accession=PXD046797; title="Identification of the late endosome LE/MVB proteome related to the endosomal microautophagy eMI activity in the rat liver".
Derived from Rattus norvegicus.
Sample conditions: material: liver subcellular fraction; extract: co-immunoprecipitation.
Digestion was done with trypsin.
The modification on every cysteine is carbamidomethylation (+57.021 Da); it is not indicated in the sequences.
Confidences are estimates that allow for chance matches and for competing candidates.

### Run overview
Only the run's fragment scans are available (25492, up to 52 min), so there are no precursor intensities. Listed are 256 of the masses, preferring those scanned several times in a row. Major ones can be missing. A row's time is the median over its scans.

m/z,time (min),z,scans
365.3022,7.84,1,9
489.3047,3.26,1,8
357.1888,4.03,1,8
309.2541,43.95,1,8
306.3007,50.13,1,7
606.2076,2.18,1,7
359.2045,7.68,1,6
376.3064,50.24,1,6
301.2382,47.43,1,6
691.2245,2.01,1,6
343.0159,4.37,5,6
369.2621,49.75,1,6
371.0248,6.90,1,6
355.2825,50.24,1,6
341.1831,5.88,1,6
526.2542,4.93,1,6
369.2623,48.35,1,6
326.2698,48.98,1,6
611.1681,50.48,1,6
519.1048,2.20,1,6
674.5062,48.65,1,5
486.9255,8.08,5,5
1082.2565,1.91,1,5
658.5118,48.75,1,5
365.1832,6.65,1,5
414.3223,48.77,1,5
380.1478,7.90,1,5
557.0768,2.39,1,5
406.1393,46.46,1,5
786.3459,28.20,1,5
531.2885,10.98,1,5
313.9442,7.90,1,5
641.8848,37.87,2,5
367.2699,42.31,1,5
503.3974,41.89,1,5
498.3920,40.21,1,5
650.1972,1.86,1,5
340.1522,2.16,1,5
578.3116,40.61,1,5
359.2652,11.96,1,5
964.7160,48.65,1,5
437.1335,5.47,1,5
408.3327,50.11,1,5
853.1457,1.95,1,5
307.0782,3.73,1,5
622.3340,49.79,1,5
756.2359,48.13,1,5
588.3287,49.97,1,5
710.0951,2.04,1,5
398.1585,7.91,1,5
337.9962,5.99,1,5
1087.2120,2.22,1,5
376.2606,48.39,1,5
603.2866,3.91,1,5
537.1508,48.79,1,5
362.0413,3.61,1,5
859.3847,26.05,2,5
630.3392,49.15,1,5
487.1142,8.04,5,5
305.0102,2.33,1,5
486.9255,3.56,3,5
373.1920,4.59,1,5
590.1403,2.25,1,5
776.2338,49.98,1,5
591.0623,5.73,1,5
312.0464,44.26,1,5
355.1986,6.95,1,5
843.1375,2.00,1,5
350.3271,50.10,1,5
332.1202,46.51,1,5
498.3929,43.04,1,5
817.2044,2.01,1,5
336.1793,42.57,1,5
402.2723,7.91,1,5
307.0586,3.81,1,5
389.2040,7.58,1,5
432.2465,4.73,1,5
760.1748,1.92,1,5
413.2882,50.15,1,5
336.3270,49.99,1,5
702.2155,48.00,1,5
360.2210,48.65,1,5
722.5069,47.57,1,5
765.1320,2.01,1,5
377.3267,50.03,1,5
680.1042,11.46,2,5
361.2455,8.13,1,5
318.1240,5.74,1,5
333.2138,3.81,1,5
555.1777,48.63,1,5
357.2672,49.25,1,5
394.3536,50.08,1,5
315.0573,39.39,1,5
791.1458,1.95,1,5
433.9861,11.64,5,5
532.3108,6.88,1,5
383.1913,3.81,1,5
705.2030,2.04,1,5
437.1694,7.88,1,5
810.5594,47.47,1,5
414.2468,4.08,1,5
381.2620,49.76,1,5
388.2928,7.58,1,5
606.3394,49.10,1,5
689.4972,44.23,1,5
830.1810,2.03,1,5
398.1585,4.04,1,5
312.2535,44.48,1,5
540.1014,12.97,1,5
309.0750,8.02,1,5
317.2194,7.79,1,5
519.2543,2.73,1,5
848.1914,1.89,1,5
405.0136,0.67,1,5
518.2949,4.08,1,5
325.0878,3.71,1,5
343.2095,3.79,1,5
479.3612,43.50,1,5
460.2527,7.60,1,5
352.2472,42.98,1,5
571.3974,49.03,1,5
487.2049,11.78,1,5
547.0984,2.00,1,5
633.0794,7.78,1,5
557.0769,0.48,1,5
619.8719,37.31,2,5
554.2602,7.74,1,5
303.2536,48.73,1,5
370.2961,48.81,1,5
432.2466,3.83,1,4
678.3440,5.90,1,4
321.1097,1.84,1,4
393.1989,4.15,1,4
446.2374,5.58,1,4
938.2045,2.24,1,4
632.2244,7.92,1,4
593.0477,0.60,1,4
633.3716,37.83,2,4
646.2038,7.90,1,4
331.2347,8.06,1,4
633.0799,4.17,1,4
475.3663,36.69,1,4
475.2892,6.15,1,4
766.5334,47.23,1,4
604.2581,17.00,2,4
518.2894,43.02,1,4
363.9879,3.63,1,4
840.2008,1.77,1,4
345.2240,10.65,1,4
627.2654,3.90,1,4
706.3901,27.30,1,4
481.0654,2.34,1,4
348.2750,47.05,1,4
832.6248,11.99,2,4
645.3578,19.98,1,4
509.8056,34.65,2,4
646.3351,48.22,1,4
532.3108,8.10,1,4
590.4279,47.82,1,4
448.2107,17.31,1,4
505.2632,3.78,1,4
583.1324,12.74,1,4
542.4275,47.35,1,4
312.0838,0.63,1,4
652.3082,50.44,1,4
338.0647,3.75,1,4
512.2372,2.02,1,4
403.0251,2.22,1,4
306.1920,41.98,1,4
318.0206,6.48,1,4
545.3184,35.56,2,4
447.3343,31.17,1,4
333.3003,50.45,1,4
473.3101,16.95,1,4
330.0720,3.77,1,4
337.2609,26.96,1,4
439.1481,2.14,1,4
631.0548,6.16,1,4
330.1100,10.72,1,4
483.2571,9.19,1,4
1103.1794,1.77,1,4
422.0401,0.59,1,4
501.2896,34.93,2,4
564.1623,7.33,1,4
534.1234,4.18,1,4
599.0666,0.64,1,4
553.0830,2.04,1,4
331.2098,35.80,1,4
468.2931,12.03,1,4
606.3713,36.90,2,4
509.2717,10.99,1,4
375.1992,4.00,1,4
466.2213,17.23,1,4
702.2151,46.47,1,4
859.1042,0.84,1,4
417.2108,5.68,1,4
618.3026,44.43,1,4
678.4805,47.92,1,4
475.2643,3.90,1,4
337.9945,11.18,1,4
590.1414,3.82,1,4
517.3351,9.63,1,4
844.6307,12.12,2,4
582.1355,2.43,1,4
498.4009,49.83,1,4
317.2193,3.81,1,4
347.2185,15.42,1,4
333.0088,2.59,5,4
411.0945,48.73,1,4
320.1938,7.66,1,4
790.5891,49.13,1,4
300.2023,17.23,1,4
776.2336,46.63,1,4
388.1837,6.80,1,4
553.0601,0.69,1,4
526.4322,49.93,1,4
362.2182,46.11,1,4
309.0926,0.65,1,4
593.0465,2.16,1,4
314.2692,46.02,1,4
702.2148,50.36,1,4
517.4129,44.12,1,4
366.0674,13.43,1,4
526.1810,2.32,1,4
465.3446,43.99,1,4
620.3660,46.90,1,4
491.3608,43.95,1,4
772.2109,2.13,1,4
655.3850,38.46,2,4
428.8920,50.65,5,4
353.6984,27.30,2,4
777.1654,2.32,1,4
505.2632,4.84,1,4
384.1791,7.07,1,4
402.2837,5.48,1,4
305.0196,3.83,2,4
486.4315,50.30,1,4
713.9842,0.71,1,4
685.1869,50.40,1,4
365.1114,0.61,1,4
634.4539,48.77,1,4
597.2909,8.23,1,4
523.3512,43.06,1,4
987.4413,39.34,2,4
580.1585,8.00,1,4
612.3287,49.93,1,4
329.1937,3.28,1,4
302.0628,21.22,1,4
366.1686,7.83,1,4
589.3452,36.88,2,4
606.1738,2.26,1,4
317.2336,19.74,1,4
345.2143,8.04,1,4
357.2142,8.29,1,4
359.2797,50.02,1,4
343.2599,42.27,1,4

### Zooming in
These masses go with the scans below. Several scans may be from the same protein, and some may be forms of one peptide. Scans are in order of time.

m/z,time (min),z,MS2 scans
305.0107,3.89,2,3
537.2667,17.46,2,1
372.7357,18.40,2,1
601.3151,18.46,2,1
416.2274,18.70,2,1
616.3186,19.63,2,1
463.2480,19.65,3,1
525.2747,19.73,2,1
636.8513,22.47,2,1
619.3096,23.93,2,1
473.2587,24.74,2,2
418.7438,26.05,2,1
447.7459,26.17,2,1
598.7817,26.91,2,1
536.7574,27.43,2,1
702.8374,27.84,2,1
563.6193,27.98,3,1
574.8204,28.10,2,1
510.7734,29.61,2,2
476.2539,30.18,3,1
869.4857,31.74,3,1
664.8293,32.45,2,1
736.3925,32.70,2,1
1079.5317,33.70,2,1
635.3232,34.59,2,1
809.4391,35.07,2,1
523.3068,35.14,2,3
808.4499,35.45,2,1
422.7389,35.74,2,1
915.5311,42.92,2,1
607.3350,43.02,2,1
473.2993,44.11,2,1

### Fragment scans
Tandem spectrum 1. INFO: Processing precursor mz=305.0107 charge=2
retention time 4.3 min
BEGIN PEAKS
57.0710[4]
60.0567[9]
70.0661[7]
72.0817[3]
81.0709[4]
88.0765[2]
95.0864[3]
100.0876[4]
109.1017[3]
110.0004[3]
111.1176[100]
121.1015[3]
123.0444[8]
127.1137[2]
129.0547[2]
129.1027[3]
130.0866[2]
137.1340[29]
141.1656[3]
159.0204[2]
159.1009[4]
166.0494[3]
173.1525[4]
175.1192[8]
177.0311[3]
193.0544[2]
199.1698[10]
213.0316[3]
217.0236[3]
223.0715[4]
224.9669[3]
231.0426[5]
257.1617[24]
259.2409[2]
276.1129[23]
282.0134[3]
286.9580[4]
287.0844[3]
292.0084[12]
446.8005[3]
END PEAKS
Fragment annotation: -
Suggested sequence: no confident match

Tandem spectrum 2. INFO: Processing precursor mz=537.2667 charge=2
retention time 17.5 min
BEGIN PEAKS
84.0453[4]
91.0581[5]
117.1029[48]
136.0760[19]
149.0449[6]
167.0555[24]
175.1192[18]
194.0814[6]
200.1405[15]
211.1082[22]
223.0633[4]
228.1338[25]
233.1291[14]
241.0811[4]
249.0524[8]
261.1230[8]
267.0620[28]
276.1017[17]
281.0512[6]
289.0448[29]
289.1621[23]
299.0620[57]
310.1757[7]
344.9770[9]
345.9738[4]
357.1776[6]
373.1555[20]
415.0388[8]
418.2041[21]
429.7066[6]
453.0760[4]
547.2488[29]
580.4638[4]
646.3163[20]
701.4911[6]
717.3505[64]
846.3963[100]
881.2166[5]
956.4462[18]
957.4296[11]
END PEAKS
Fragment annotation: 846.40 = y7, 717.35 = y6, 547.25 = y4, 228.13 = b2, 289.16 = y2, 211.11 = b2-NH3, 418.20 = y3, 646.32 = y5, 956.45 = y8-H2O, 175.12 = y1, 200.14 = a2, 957.43 = y8-NH3, 357.18 = b3, 84.05 = imm. E-H2O
Suggested sequence: VQEAVEENR
Confidence: secure, 99%
Other contenders: nothing close

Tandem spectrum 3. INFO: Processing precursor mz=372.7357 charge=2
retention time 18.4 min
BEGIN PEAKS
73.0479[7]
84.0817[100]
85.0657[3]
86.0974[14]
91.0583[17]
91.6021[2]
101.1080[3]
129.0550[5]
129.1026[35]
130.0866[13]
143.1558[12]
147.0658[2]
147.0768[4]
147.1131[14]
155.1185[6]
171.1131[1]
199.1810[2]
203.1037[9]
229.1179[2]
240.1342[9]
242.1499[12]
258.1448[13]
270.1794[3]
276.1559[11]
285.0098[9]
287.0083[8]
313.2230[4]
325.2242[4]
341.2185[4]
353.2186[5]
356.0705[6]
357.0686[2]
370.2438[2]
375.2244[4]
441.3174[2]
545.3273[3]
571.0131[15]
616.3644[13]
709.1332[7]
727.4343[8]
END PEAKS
Fragment annotation: 84.08 = imm. K-NH3, 129.10 = y1-H2O, 86.10 = imm. L/I, 147.11 = y1, 130.09 = y1-NH3, 258.14 = y2-H2O, 616.36 = y6, 242.15 = internal AGL, 276.16 = y2, 240.13 = b3-NH3, 353.22 = b4-NH3, 341.22 = internal AGLV, 375.22 = y3, 270.18 = internal GLV, 101.11 = a1, 545.33 = y5, 370.24 = b4
Suggested sequence: KAGLVEK
Confidence: secure, 98%
Other contenders: nothing close

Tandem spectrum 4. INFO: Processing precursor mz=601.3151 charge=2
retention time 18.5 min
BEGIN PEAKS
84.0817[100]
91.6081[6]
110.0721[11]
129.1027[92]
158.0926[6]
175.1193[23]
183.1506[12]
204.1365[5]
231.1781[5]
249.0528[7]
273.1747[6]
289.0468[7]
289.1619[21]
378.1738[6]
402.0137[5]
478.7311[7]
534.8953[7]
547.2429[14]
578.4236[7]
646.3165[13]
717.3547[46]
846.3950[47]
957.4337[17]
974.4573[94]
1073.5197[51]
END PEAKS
Against scan 2, the neutral mass is about 128.10 Da heavier. Recurring here: that scan's y1, y2, y4, y5, y6 and y7.
Fragment annotation: 84.08 = imm. K-NH3, 974.46 = y8, 1073.52 = y9, 846.40 = y7, 717.35 = y6, 175.12 = y1, 289.16 = y2, 957.43 = y8-NH3, 547.24 = y4, 646.32 = y5, 478.73 = y8-H2O^2, 158.09 = y1-NH3
Suggested sequence: KVQEAVEENR
Confidence: secure, 99%
Other contenders: nothing close

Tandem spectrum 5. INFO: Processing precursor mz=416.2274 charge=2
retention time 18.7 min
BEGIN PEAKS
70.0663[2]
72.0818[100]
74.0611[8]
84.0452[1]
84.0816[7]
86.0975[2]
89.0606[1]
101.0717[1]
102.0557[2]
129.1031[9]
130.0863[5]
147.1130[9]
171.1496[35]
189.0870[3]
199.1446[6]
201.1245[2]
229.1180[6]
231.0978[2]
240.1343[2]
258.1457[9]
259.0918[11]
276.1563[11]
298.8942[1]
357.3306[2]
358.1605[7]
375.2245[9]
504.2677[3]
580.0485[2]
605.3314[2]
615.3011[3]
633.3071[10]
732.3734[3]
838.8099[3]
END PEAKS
Fragment annotation: 72.08 = imm. V, 171.15 = a2, 259.09 = internal EE, 276.16 = y2, 633.31 = y5, 375.22 = y3, 258.15 = y2-H2O, 147.11 = y1, 129.10 = y1-H2O, 358.16 = internal VEE, 84.08 = imm. K-NH3, 229.12 = internal VE, 199.14 = b2, 130.09 = y1-NH3, 732.37 = y6, 504.27 = y4, 615.30 = y5-H2O, 201.12 = internal VE-CO, 231.10 = internal EE-CO, 102.06 = imm. E, 84.05 = imm. E-H2O
Suggested sequence: VVEEVEK
Confidence: secure, 99%
Other contenders: nothing close

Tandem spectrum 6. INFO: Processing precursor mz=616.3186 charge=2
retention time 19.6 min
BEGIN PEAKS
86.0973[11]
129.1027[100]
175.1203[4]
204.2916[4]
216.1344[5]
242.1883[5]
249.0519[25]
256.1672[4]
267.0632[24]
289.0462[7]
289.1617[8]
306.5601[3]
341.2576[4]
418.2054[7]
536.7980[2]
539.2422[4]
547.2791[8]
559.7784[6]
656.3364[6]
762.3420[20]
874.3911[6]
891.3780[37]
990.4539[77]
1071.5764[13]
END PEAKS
Fragment annotation: 990.45 = y8, 891.38 = y7, 762.34 = y6, 86.10 = imm. L/I, 289.16 = y2, 418.21 = y3, 559.78 = y9^2, 242.19 = b2, 341.26 = b3, 175.12 = y1
Suggested sequence: IKVENTEENR
Confidence: secure, 99%
Other contenders: nothing close

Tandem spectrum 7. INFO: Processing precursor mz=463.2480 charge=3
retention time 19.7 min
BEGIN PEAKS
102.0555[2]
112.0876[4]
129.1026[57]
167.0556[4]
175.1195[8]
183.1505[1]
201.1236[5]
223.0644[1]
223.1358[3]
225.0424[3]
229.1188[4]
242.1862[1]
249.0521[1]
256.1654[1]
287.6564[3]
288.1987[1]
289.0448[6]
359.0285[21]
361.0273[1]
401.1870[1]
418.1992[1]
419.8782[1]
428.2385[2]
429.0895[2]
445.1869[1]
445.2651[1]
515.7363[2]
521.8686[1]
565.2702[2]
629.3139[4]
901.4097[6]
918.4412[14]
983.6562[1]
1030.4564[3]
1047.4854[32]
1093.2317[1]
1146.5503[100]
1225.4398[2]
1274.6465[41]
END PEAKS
Compared with scan 6, the neutral mass is about 156.10 Da heavier. The peaks in common include that scan's b2 and y1. Shifted by that mass: that scan's y2 to 445.27 (y3 here), y6 to 918.44 (y7 here), y7 to 1047.49 (y8 here), y8 to 1146.55 (y9 here).
Fragment annotation: 1146.55 = y9, 1274.65 = y10, 1047.49 = y8, 918.44 = y7, 175.12 = y1, 901.41 = y7-NH3, 201.12 = internal VE-CO, 629.31 = y10-NH3^2, 112.09 = imm. R-NH3, 229.12 = internal VE, 287.66 = y4^2, 223.14 = y3^2, 1030.46 = y8-NH3, 428.24 = y3-NH3, 515.74 = y8-NH3^2, 102.06 = imm. E, 565.27 = y9-NH3^2, 445.27 = y3, 242.19 = b2
Suggested sequence: IKVENTEENRR
Confidence: secure, 99%
Other contenders: nothing close

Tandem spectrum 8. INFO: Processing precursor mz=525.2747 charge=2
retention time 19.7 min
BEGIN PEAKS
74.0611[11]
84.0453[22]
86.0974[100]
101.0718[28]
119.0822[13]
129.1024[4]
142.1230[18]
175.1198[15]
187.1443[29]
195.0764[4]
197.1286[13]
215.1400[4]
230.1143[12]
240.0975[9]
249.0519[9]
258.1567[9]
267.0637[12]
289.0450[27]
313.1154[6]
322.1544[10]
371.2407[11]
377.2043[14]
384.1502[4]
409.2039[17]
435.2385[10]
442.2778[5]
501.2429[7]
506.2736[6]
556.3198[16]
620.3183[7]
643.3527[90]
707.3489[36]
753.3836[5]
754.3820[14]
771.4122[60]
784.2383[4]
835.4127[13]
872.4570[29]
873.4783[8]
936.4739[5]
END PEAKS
Fragment annotation: 86.10 = imm. L/I, 643.35 = y6-CH4SO, 771.41 = y7-CH4SO, 707.35 = y6, 187.14 = a2, 872.46 = y8-CH4SO, 101.07 = imm. Q, 84.05 = imm. Q-NH3, 409.20 = y7-H2O^2, 556.32 = y5-CH4SO, 175.12 = y1, 197.13 = b2-H2O, 835.41 = y7, 74.06 = imm. T, 371.24 = y3-CH4SO, 435.24 = y3, 322.15 = y2, 258.16 = y2-CH4SO, 620.32 = y5, 506.27 = y4, 936.47 = y8, 442.28 = y4-CH4SO, 215.14 = b2
Suggested sequence: ITQSNAIM[+15.9949]R
Confidence: secure, 99%
Other contenders: nothing close

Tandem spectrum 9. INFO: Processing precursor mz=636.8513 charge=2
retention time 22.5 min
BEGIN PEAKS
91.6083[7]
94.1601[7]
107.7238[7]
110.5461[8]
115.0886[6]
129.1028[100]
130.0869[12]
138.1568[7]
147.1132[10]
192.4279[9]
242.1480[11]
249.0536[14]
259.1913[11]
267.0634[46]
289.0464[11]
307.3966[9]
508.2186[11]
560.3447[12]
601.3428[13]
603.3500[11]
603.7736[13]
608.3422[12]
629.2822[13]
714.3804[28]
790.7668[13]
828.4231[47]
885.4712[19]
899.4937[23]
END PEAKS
Fragment annotation: -
Suggested sequence: unknown

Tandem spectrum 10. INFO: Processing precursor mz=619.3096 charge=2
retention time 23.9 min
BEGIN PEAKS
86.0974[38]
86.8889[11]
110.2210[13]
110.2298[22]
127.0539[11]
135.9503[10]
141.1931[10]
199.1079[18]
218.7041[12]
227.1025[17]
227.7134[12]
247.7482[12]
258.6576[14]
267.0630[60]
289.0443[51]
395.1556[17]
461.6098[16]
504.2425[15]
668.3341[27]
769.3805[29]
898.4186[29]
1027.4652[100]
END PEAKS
Fragment annotation: 1027.47 = y8, 86.10 = imm. L/I, 898.42 = y7, 769.38 = y6, 668.33 = y5, 199.11 = internal PE-CO, 227.10 = internal PE
Suggested sequence: LPEETTQTYR
Confidence: probable, 90%
Other contenders: nothing close

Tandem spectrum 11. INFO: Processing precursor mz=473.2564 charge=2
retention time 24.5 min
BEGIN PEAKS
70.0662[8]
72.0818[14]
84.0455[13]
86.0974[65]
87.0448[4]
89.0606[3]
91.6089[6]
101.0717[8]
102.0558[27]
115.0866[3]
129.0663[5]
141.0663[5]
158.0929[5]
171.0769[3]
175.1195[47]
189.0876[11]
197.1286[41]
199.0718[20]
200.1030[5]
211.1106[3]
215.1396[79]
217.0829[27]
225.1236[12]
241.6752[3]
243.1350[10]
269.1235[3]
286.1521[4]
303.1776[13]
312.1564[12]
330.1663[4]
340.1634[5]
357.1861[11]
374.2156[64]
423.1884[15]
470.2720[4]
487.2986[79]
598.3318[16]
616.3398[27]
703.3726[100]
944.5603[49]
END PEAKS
Fragment annotation: 703.37 = y6, 487.30 = y4, 215.14 = a2, 86.10 = imm. L/I, 374.22 = y3, 175.12 = y1, 616.34 = y5, 102.06 = a1, 217.08 = internal SE, 199.07 = internal SE-H2O, 598.33 = y5-H2O, 303.18 = y2, 84.05 = imm. E-H2O, 312.16 = b3-H2O, 225.12 = b2-H2O, 189.09 = internal SE-CO, 357.19 = y3-NH3, 243.14 = b2, 101.07 = imm. Q, 158.09 = y1-NH3, 200.10 = internal AQ, 286.15 = y2-NH3, 330.17 = b3, 470.27 = y4-NH3
Suggested sequence: ELSEIAQR
Confidence: secure, 99%
Other contenders: nothing close

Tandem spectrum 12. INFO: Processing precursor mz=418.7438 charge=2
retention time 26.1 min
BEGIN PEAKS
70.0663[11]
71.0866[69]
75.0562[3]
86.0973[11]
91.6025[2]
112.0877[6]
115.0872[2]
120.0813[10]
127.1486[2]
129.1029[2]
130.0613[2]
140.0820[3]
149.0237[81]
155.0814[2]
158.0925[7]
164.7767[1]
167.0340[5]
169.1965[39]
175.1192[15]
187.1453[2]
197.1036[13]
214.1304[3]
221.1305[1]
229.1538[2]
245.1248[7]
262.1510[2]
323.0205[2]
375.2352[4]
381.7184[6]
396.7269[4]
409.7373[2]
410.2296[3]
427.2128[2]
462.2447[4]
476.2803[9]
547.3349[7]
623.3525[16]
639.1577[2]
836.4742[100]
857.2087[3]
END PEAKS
Fragment annotation: 836.47 = p, 623.35 = y5, 175.12 = y1, 197.10 = b2-NH3, 86.10 = imm. L/I, 120.08 = imm. F, 476.28 = y4, 245.12 = y2-NH3, 158.09 = y1-NH3, 112.09 = imm. R-NH3, 381.72 = y6-NH3^2, 462.24 = b4, 375.24 = y3, 410.23 = p-NH3^2, 214.13 = b2, 409.74 = p-H2O^2, 262.15 = y2
Suggested sequence: GRFTISR
Confidence: favoured, 80%
Other contenders: GRFTLSR [outside chance, 20%]

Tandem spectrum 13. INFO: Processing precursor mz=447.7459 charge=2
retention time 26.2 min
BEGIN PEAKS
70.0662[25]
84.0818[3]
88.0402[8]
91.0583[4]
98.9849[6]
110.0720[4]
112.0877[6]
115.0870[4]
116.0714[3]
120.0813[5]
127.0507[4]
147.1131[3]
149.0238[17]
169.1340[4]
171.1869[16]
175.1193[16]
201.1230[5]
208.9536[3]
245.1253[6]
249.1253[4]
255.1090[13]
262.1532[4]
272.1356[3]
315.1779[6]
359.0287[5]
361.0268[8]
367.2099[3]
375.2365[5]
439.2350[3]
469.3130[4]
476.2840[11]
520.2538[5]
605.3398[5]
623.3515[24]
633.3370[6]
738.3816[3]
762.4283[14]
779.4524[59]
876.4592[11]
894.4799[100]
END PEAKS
Fragment annotation: 894.48 = p, 779.45 = y6, 623.35 = y5, 175.12 = y1, 762.43 = y6-NH3, 255.11 = b2-NH3, 476.28 = y4, 88.04 = a1, 245.13 = y2-NH3, 633.34 = b5, 112.09 = imm. R-NH3, 605.34 = y5-H2O, 375.24 = y3, 520.25 = b4, 120.08 = imm. F, 201.12 = internal IS, 249.13 = internal FT, 262.15 = y2, 439.24 = p-NH3^2, 272.14 = b2
Suggested sequence: DRFTISR
Confidence: secure, 99%
Other contenders: nothing close

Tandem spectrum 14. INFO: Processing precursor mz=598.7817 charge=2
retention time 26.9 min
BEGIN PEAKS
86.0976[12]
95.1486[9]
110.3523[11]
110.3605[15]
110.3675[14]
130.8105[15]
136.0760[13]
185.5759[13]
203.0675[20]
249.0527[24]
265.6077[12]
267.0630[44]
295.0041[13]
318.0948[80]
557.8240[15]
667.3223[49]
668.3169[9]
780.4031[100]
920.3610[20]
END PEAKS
Fragment annotation: 780.40 = y7, 318.09 = b3, 667.32 = y6, 203.07 = b2, 136.08 = imm. Y, 86.10 = imm. L/I
Suggested sequence: SDDVINASGYR
Confidence: probable, 90%
Other contenders: nothing close

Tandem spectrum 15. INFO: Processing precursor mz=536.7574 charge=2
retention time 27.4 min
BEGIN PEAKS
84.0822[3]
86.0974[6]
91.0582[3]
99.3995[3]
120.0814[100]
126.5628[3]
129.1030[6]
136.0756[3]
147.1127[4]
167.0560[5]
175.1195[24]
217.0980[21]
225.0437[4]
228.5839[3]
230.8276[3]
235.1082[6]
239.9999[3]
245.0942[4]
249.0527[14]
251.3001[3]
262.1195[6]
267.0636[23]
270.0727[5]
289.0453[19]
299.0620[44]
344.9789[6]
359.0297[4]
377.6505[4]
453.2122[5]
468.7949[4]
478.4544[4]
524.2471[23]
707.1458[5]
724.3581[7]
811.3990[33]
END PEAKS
Fragment annotation: 120.08 = imm. F, 811.40 = y7, 175.12 = y1, 524.25 = y4, 724.36 = y6, 235.11 = internal AY, 262.12 = b2, 86.10 = imm. L/I, 453.21 = y3, 245.09 = b2-NH3, 136.08 = imm. Y
Suggested sequence: FNSSIAYDR
Confidence: secure, 99%
Other contenders: nothing close

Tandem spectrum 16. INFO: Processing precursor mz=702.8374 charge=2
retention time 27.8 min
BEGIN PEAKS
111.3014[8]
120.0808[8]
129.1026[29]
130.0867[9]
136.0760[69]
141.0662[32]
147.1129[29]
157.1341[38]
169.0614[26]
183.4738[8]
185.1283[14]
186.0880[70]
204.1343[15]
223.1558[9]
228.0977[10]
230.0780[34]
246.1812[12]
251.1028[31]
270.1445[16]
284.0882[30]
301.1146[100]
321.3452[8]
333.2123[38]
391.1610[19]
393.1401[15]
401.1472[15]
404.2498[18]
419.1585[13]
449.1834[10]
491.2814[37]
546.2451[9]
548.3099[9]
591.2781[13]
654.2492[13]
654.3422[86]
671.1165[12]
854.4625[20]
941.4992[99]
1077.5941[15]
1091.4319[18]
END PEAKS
Fragment annotation: 301.11 = b3, 941.50 = y9, 654.34 = y6, 186.09 = b2, 136.08 = imm. Y, 333.21 = y3, 491.28 = y5, 230.08 = internal ND, 251.10 = internal YS, 284.09 = b3-NH3, 147.11 = y1, 129.10 = y1-H2O, 169.06 = b2-NH3, 854.46 = y8, 404.25 = y4, 393.14 = internal NDY, 246.18 = y2, 130.09 = y1-NH3
Suggested sequence: ANDYSTVYSASVK
Confidence: secure, 99%
Other contenders: nothing close

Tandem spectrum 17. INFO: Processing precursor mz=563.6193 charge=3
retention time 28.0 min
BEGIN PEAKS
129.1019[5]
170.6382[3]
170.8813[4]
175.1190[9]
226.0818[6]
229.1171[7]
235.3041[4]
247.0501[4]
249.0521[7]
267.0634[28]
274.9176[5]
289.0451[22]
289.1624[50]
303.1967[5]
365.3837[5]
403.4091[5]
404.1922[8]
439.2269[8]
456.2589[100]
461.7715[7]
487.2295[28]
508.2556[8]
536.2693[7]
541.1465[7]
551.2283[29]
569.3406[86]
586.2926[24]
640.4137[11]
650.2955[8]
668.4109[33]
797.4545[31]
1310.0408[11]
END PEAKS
Fragment annotation: 456.26 = b4, 569.34 = b5, 289.16 = y2, 668.41 = b6, 797.45 = b7, 551.23 = y4, 487.23 = y4-CH4SO, 586.29 = y5-CH4SO, 640.41 = a6, 175.12 = y1, 650.30 = y5, 404.19 = y3, 439.23 = b4-NH3, 229.12 = internal DI
Suggested sequence: IRADIVENQVM[+15.9949]DNR
Confidence: secure, 99%
Other contenders: nothing close

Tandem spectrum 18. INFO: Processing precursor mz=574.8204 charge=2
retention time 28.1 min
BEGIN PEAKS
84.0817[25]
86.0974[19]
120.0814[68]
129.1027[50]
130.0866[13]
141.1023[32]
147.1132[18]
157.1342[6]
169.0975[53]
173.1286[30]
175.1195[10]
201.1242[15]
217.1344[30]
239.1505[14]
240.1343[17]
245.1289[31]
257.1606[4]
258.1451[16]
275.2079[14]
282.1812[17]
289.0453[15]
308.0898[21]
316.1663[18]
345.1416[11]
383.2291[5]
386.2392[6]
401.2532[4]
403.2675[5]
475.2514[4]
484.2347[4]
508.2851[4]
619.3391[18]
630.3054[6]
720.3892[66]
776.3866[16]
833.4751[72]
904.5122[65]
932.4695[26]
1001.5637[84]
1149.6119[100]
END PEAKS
Fragment annotation: 1001.56 = y9, 833.48 = y7, 120.08 = imm. F, 720.39 = y6, 904.51 = y8, 169.10 = internal PA, 129.10 = y1-H2O, 141.10 = internal PA-CO, 245.13 = b2, 217.13 = a2, 84.08 = imm. K-NH3, 86.10 = imm. L/I, 619.34 = y5, 316.17 = b3, 147.11 = y1, 282.18 = internal PAL, 275.21 = y2, 130.09 = y1-NH3, 345.14 = internal SEQ, 386.24 = y3-NH3, 403.27 = y3, 383.23 = internal PALT, 257.16 = internal QK
Suggested sequence: FPALTSEQKK
Confidence: secure, 99%
Other contenders: nothing close

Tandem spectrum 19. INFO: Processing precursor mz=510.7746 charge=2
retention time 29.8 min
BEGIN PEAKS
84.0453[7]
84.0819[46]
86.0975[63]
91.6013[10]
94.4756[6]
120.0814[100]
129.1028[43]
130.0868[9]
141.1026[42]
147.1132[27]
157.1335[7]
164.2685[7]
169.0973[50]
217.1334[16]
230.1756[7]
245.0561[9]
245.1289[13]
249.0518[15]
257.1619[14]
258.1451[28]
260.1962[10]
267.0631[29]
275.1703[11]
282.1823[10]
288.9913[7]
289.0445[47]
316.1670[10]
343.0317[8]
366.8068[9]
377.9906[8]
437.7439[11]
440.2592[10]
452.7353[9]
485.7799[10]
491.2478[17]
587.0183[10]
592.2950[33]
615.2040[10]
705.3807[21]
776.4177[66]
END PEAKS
Relative to scan 18, the neutral mass is about 128.09 Da lighter. Recurring here: scan 18's b2, b3 and y1. Moved by the same mass: scan 18's y3 to 275.17 (y2 here), y5 to 491.25 (y4 here), y6 to 592.30 (y5 here), y7 to 705.38 (y6 here), y8 to 776.42 (y7 here).
Fragment annotation: 120.08 = imm. F, 776.42 = y7, 86.10 = imm. L/I, 169.10 = internal PA, 84.08 = imm. K-NH3, 129.10 = y1-H2O, 141.10 = internal PA-CO, 592.30 = y5, 258.15 = y2-NH3, 147.11 = y1, 705.38 = y6, 491.25 = y4, 217.13 = a2, 257.16 = y2-H2O, 245.13 = b2, 275.17 = y2, 316.17 = b3, 282.18 = internal PAL, 130.09 = y1-NH3, 84.05 = imm. E-H2O
Suggested sequence: FPALTSEQK
Confidence: secure, 99%
Other contenders: nothing close

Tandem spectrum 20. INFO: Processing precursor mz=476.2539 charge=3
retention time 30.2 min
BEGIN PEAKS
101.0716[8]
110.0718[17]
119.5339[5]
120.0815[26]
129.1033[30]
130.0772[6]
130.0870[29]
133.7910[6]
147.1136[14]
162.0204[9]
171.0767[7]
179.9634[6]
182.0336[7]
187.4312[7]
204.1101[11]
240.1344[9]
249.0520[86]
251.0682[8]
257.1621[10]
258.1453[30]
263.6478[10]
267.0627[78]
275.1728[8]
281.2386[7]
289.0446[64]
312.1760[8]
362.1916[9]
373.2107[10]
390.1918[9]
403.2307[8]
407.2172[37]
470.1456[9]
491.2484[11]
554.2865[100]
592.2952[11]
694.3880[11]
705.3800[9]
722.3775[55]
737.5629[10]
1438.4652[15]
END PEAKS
Relative to scan 19, the neutral mass is about 406.21 Da heavier. Shared peaks include scan 19's y1, y2, y4, y5 and y6. Moved by the same mass: scan 19's b3 to 722.38 (b6 here).
Fragment annotation: 554.29 = b4, 722.38 = b6, 407.22 = b3, 129.10 = y1-H2O, 258.15 = y2-NH3, 130.09 = y1-NH3, 120.08 = imm. F, 110.07 = imm. H, 147.11 = y1, 491.25 = y4, 204.11 = b3^2, 592.30 = y5, 373.21 = internal ALTS, 257.16 = y2-H2O, 390.19 = b3-NH3, 705.38 = y6, 101.07 = imm. Q, 275.17 = y2
Suggested sequence: [+42.0106]-AHRFPALTSEQK
Confidence: secure, 99%
Other contenders: nothing close

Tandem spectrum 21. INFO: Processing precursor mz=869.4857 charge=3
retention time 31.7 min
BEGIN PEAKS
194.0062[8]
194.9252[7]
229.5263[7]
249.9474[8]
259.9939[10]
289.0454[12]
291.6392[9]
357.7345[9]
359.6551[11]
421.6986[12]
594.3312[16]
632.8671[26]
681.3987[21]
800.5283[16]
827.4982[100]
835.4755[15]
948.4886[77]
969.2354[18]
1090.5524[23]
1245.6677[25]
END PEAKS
Fragment annotation: -
Suggested sequence: not identified

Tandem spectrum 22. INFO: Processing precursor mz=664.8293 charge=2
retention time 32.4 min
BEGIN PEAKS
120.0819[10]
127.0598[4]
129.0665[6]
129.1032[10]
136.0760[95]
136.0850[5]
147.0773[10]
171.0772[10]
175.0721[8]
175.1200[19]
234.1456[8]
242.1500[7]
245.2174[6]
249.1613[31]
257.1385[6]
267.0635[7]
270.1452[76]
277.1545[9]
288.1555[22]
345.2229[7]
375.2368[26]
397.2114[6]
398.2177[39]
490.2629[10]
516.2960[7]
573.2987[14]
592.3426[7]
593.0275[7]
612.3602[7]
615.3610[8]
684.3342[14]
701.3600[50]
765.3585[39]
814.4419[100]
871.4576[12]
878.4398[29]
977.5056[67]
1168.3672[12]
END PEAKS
Fragment annotation: 814.44 = y7-CH4SO, 136.08 = imm. Y, 270.15 = b3-H2O, 977.51 = y8-CH4SO, 701.36 = y6-CH4SO, 765.36 = y6, 249.16 = internal LY-CO, 878.44 = y7, 375.24 = y3, 288.16 = b3, 175.12 = y1, 573.30 = y5-CH4SO, 490.26 = y4, 147.08 = a2, 277.15 = internal LY, 175.07 = b2, 242.15 = internal LQ
Suggested sequence: SSLYLQM[+15.9949]DSLR
Confidence: secure, 99%
Other contenders: nothing close

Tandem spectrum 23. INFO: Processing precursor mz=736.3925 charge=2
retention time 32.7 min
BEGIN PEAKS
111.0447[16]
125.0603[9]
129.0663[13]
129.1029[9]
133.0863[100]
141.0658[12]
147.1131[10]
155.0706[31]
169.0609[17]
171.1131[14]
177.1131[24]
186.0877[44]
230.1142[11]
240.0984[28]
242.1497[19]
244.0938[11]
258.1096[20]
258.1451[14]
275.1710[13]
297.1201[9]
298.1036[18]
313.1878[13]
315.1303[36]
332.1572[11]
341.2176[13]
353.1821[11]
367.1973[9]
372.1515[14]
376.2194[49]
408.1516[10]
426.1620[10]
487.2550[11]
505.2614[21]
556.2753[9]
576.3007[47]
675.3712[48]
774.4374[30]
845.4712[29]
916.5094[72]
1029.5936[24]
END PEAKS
Fragment annotation: 916.51 = y9, 376.22 = y3, 675.37 = y6, 576.30 = y5, 186.09 = b2, 315.13 = b3, 774.44 = y7, 845.47 = y8, 240.10 = internal EQ-H2O, 1029.59 = y10, 505.26 = y4, 258.11 = internal EQ, 242.15 = internal QL, 298.10 = b3-NH3, 169.06 = b2-NH3, 258.15 = y2-NH3, 372.15 = internal NEQ, 171.11 = internal AV, 275.17 = y2, 313.19 = internal QLA, 341.22 = internal AAVV, 230.11 = internal TQ, 244.09 = internal NE, 487.26 = y4-H2O, 147.11 = y1, 426.16 = b4-NH3, 556.28 = b5, 129.10 = y1-H2O, 297.12 = b3-H2O
Suggested sequence: ANEQLAAVVAETQK
Confidence: secure, 99%
Other contenders: nothing close

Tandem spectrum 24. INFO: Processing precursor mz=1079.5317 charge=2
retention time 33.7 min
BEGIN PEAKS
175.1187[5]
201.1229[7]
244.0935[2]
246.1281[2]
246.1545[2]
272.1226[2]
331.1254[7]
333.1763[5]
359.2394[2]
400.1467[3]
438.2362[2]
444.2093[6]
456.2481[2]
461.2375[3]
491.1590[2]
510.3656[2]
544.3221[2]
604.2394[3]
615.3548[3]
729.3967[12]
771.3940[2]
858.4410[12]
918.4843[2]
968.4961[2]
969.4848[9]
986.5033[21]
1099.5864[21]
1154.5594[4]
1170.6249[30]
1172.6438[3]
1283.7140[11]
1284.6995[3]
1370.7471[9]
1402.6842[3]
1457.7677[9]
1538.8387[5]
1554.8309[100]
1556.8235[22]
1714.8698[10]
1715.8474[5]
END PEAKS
Fragment annotation: 1554.83 = y15, 1170.62 = y11, 1099.59 = y10, 986.50 = y9, 729.40 = y7, 858.44 = y8, 1283.71 = y12, 1714.87 = y16, 1457.77 = y14, 1370.75 = y13, 969.48 = y9-NH3, 201.12 = b2, 331.13 = internal SDQ, 444.21 = b4, 175.12 = y1, 1154.56 = b11-H2O, 615.35 = y6, 604.24 = b5, 456.25 = internal PSSLA, 491.16 = internal SDQC, 968.50 = y9-H2O, 244.09 = internal DQ, 544.32 = y5, 246.15 = y2, 272.12 = internal PSS, 359.24 = y3
Suggested sequence: ISDQCPSSLAIQENANALAR
Confidence: secure, 99%
Other contenders: nothing close

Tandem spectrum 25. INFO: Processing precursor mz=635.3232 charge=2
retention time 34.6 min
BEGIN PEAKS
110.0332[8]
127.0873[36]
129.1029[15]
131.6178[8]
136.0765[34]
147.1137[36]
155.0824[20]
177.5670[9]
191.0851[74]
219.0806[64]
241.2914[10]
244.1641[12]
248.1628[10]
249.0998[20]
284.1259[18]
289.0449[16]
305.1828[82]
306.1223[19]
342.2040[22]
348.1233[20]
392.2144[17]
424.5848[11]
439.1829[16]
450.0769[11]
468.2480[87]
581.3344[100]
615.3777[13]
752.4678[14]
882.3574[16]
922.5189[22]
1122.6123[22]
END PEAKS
Fragment annotation: 581.33 = y5, 468.25 = y4, 305.18 = y3, 191.09 = a2, 219.08 = b2, 147.11 = y1, 136.08 = imm. Y, 1122.61 = y10, 922.52 = y8, 342.20 = internal DLI, 155.08 = b2-CH4SO, 348.12 = b3, 284.13 = b3-CH4SO, 129.10 = y1-H2O, 248.16 = y2
Suggested sequence: M[+15.9949]AEDLILYGTK
Confidence: secure, 99%
Other contenders: nothing close

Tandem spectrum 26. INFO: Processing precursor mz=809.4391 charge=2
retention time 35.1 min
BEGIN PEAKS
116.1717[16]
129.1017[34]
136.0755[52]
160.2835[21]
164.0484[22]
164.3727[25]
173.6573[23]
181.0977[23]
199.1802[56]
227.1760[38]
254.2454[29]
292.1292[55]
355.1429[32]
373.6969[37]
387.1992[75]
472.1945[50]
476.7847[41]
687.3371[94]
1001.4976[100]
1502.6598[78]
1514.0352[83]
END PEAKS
Fragment annotation: 1001.50 = y10, 687.34 = y7, 387.20 = y3, 199.18 = a2, 292.13 = internal YQ, 136.08 = imm. Y, 227.18 = b2
Suggested sequence: LIYQVSNLGSGVPDR
Confidence: probable, 90%
Other contenders: nothing close

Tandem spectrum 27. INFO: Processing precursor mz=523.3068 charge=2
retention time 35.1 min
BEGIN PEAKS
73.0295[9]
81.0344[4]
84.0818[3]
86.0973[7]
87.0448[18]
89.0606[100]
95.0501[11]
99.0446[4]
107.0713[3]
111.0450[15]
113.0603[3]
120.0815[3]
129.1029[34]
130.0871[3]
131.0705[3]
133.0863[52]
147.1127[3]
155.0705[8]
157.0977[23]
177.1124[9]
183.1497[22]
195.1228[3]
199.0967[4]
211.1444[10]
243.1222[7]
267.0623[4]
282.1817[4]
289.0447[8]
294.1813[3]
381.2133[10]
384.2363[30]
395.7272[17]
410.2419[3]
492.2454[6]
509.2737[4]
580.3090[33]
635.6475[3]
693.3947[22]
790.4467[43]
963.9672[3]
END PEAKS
Fragment annotation: 790.45 = y7, 129.10 = a2, 580.31 = y5, 157.10 = b2, 693.39 = y6, 395.73 = y7^2, 381.21 = y3, 86.10 = imm. L/I, 492.25 = y4-NH3, 282.18 = internal PLA, 509.27 = y4, 147.11 = y1, 294.18 = y2, 130.09 = y1-NH3, 410.24 = internal PLAQ, 84.08 = imm. K-NH3, 120.08 = imm. F
Suggested sequence: GVVPLAQSFK
Confidence: secure, 99%
Other contenders: nothing close

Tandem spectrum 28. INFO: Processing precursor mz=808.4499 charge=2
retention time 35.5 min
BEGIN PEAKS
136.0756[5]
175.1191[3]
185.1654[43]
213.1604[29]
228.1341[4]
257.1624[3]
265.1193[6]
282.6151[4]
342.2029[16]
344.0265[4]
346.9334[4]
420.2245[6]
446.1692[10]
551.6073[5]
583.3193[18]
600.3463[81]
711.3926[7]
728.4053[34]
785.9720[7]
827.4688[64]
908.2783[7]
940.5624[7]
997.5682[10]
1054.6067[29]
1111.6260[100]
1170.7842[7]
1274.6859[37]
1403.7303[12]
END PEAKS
Fragment annotation: 1111.63 = y12, 600.35 = y6, 827.47 = y8, 185.17 = a2, 1274.69 = y13, 728.41 = y7, 1054.61 = y11, 213.16 = b2, 583.32 = y6-NH3, 342.20 = b3, 1403.73 = y14, 940.56 = y9, 136.08 = imm. Y, 228.13 = internal VQ, 175.12 = y1
Suggested sequence: LVEYGGGLVQPGASLR
Confidence: secure, 99%
Other contenders: nothing close

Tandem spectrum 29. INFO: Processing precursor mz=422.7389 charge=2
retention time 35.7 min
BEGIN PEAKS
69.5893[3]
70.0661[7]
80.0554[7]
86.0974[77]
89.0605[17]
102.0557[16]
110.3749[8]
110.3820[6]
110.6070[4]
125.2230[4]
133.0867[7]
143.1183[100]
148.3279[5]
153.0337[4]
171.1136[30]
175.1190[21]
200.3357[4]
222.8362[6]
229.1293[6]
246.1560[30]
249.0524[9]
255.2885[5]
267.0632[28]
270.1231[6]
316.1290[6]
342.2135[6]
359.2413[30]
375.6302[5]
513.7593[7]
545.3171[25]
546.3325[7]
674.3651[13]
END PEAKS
Fragment annotation: 143.12 = a2, 86.10 = imm. L/I, 246.16 = y2, 171.11 = b2, 359.24 = y3, 545.32 = y4, 175.12 = y1, 102.06 = imm. E, 674.37 = y5, 316.13 = internal EW, 342.21 = y3-NH3, 229.13 = y2-NH3
Suggested sequence: GLEWIAR
Confidence: secure, 98%
Other contenders: nothing close

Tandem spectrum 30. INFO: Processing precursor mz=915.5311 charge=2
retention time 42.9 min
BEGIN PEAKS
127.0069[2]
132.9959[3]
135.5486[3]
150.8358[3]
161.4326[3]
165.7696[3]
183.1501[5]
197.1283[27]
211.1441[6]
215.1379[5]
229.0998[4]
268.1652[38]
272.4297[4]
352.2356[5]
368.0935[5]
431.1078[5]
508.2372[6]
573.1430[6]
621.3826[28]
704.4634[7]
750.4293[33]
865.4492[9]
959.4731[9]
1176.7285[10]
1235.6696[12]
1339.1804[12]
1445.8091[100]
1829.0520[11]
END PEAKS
Fragment annotation: 1445.81 = y13, 268.17 = b3-H2O, 750.43 = y6, 621.38 = y5, 197.13 = b2-H2O, 1235.67 = y11, 865.45 = y7, 211.14 = internal PL, 183.15 = internal PL-CO, 215.14 = b2
Suggested sequence: LTAVPLSALVDEPVHIR
Confidence: probable, 90%
Other contenders: nothing close

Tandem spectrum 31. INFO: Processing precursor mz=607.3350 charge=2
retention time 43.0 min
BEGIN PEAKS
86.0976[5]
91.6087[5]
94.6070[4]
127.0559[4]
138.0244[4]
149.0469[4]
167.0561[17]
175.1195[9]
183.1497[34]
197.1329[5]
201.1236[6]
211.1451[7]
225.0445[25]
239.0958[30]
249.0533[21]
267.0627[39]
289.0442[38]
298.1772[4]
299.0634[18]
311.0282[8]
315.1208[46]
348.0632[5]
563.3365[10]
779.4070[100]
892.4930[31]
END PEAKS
Fragment annotation: 779.41 = b7, 892.49 = y7, 563.34 = y4, 175.12 = y1, 86.10 = imm. L/I, 298.18 = internal PLS
Suggested sequence: [-17.0265]-QIPLSEQFLR
Confidence: probable, 90%
Other contenders: nothing close

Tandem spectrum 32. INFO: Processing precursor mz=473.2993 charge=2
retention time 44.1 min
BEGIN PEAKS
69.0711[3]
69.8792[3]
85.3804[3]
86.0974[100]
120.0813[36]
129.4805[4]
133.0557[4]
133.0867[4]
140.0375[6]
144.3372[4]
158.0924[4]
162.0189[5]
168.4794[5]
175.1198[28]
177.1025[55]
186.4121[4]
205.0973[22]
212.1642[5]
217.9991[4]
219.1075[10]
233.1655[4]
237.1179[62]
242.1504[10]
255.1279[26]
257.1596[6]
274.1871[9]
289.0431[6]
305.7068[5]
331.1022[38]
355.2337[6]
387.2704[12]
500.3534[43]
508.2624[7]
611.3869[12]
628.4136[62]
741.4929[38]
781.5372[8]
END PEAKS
Fragment annotation: 86.10 = imm. L/I, 628.41 = y5, 177.10 = a2, 500.35 = y4, 741.49 = y6, 120.08 = imm. F, 175.12 = y1, 205.10 = b2, 387.27 = y3, 611.39 = y5-NH3, 242.15 = internal IQ, 274.19 = y2, 355.23 = internal IQL, 257.16 = y2-NH3, 158.09 = y1-NH3
Suggested sequence: GFIQLLVR
Confidence: secure, 99%
Other contenders: nothing close

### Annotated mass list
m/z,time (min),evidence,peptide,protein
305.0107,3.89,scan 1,unlabelled,-
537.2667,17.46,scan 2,VQEAVEENR,Gk
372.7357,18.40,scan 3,KAGLVEK,Arg1
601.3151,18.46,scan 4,KVQEAVEENR,Gk
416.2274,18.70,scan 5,VVEEVEK,Aldh1l1
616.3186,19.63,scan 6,IKVENTEENR,Aldob
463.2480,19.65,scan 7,IKVENTEENRR,Aldob
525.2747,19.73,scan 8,ITQSNAIM[+15.9949]R,Gstm1
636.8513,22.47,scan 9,unlabelled,-
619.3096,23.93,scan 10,LPEETTQTYR,Aox1
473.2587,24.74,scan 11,ELSEIAQR,Aldob
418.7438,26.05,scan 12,GRFTISR (I or L uncertain),LOC367586 protein (Q5M7V3)
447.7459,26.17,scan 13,DRFTISR,Ig-like domain-containing protein (A0A8I6A7R6)
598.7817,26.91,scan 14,SDDVINASGYR,Acsm1
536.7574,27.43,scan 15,FNSSIAYDR,Asl
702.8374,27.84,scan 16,ANDYSTVYSASVK,Ig-like domain-containing protein (A0A8I6A7R6)
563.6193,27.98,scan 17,IRADIVENQVM[+15.9949]DNR,Gstm1
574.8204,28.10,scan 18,FPALTSEQKK,Aldob
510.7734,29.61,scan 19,FPALTSEQK,Aldob
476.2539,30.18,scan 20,[+42.0106]-AHRFPALTSEQK,Aldob
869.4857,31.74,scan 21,unlabelled,-
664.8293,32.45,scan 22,SSLYLQM[+15.9949]DSLR,a variant or close relative of LOC367586 protein (Q5M7V3)
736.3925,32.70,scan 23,ANEQLAAVVAETQK,Arg1
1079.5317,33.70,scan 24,ISDQCPSSLAIQENANALAR,Aldob
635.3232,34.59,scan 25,M[+15.9949]AEDLILYGTK,Asl
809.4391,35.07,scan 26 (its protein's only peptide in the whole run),LIYQVSNLGSGVPDR,Ig-like domain-containing protein (A0ABK0KZ09) (rests on one peptide)
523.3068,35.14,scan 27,GVVPLAQSFK,Akr1c12
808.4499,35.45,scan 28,LVEYGGGLVQPGASLR,Ig-like domain-containing protein (A0A8I6A7R6)
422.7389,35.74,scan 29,GLEWIAR,a variant or close relative of LOC367586 protein (Q5M7V3)
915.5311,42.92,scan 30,LTAVPLSALVDEPVHIR,Baat
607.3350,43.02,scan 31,[-17.0265]-QIPLSEQFLR,Aox1
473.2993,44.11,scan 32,GFIQLLVR,Aldh1l1

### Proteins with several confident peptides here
- Scans 2 and 4: 2 peptides of Glycerol kinase (Gk, Q63060). These scans cover residues 163-172 of its 559 residues.
- Scans 3 and 23: 2 peptides of Arginase-1 (Arg1, P07824). These scans cover residues 33-39 and 76-89 of its 323 residues.
- Scans 5 and 32: 2 peptides of Cytosolic 10-formyltetrahydrofolate dehydrogenase (Aldh1l1, P28037). These scans cover residues 386-393 and 727-733 of its 902 residues.
- Scans 6, 7, 11, 18, 19, 20 and 24: 7 peptides of Fructose-bisphosphate aldolase B (Aldob, P00884). These scans cover residues 2-22, 47-57 and 154-173 of its 364 residues.
- Scans 8 and 17: 2 peptides of Glutathione S-transferase Mu 1 (Gstm1, P04905). These scans cover residues 70-78 and 95-108 of its 218 residues.
- Scans 10 and 31: 2 peptides of aldehyde oxidase (Aox1, F1LRQ1). These scans cover residues 333-342 and 396-405 of its 1341 residues.
- Scans 12, 22 and 29: 3 peptides of LOC367586 protein (LOC367586, Q5M7V3) or of its close relatives.
- Scans 13, 16 and 28: 3 peptides of Ig-like domain-containing protein (ENSRNOG00000065040, A0A8I6A7R6). These scans cover residues 23-38 and 74-93 of its 199 residues.
- Scans 15 and 25: 2 peptides of Argininosuccinate lyase (Asl, P20673). These scans cover residues 24-32 and 256-266 of its 461 residues.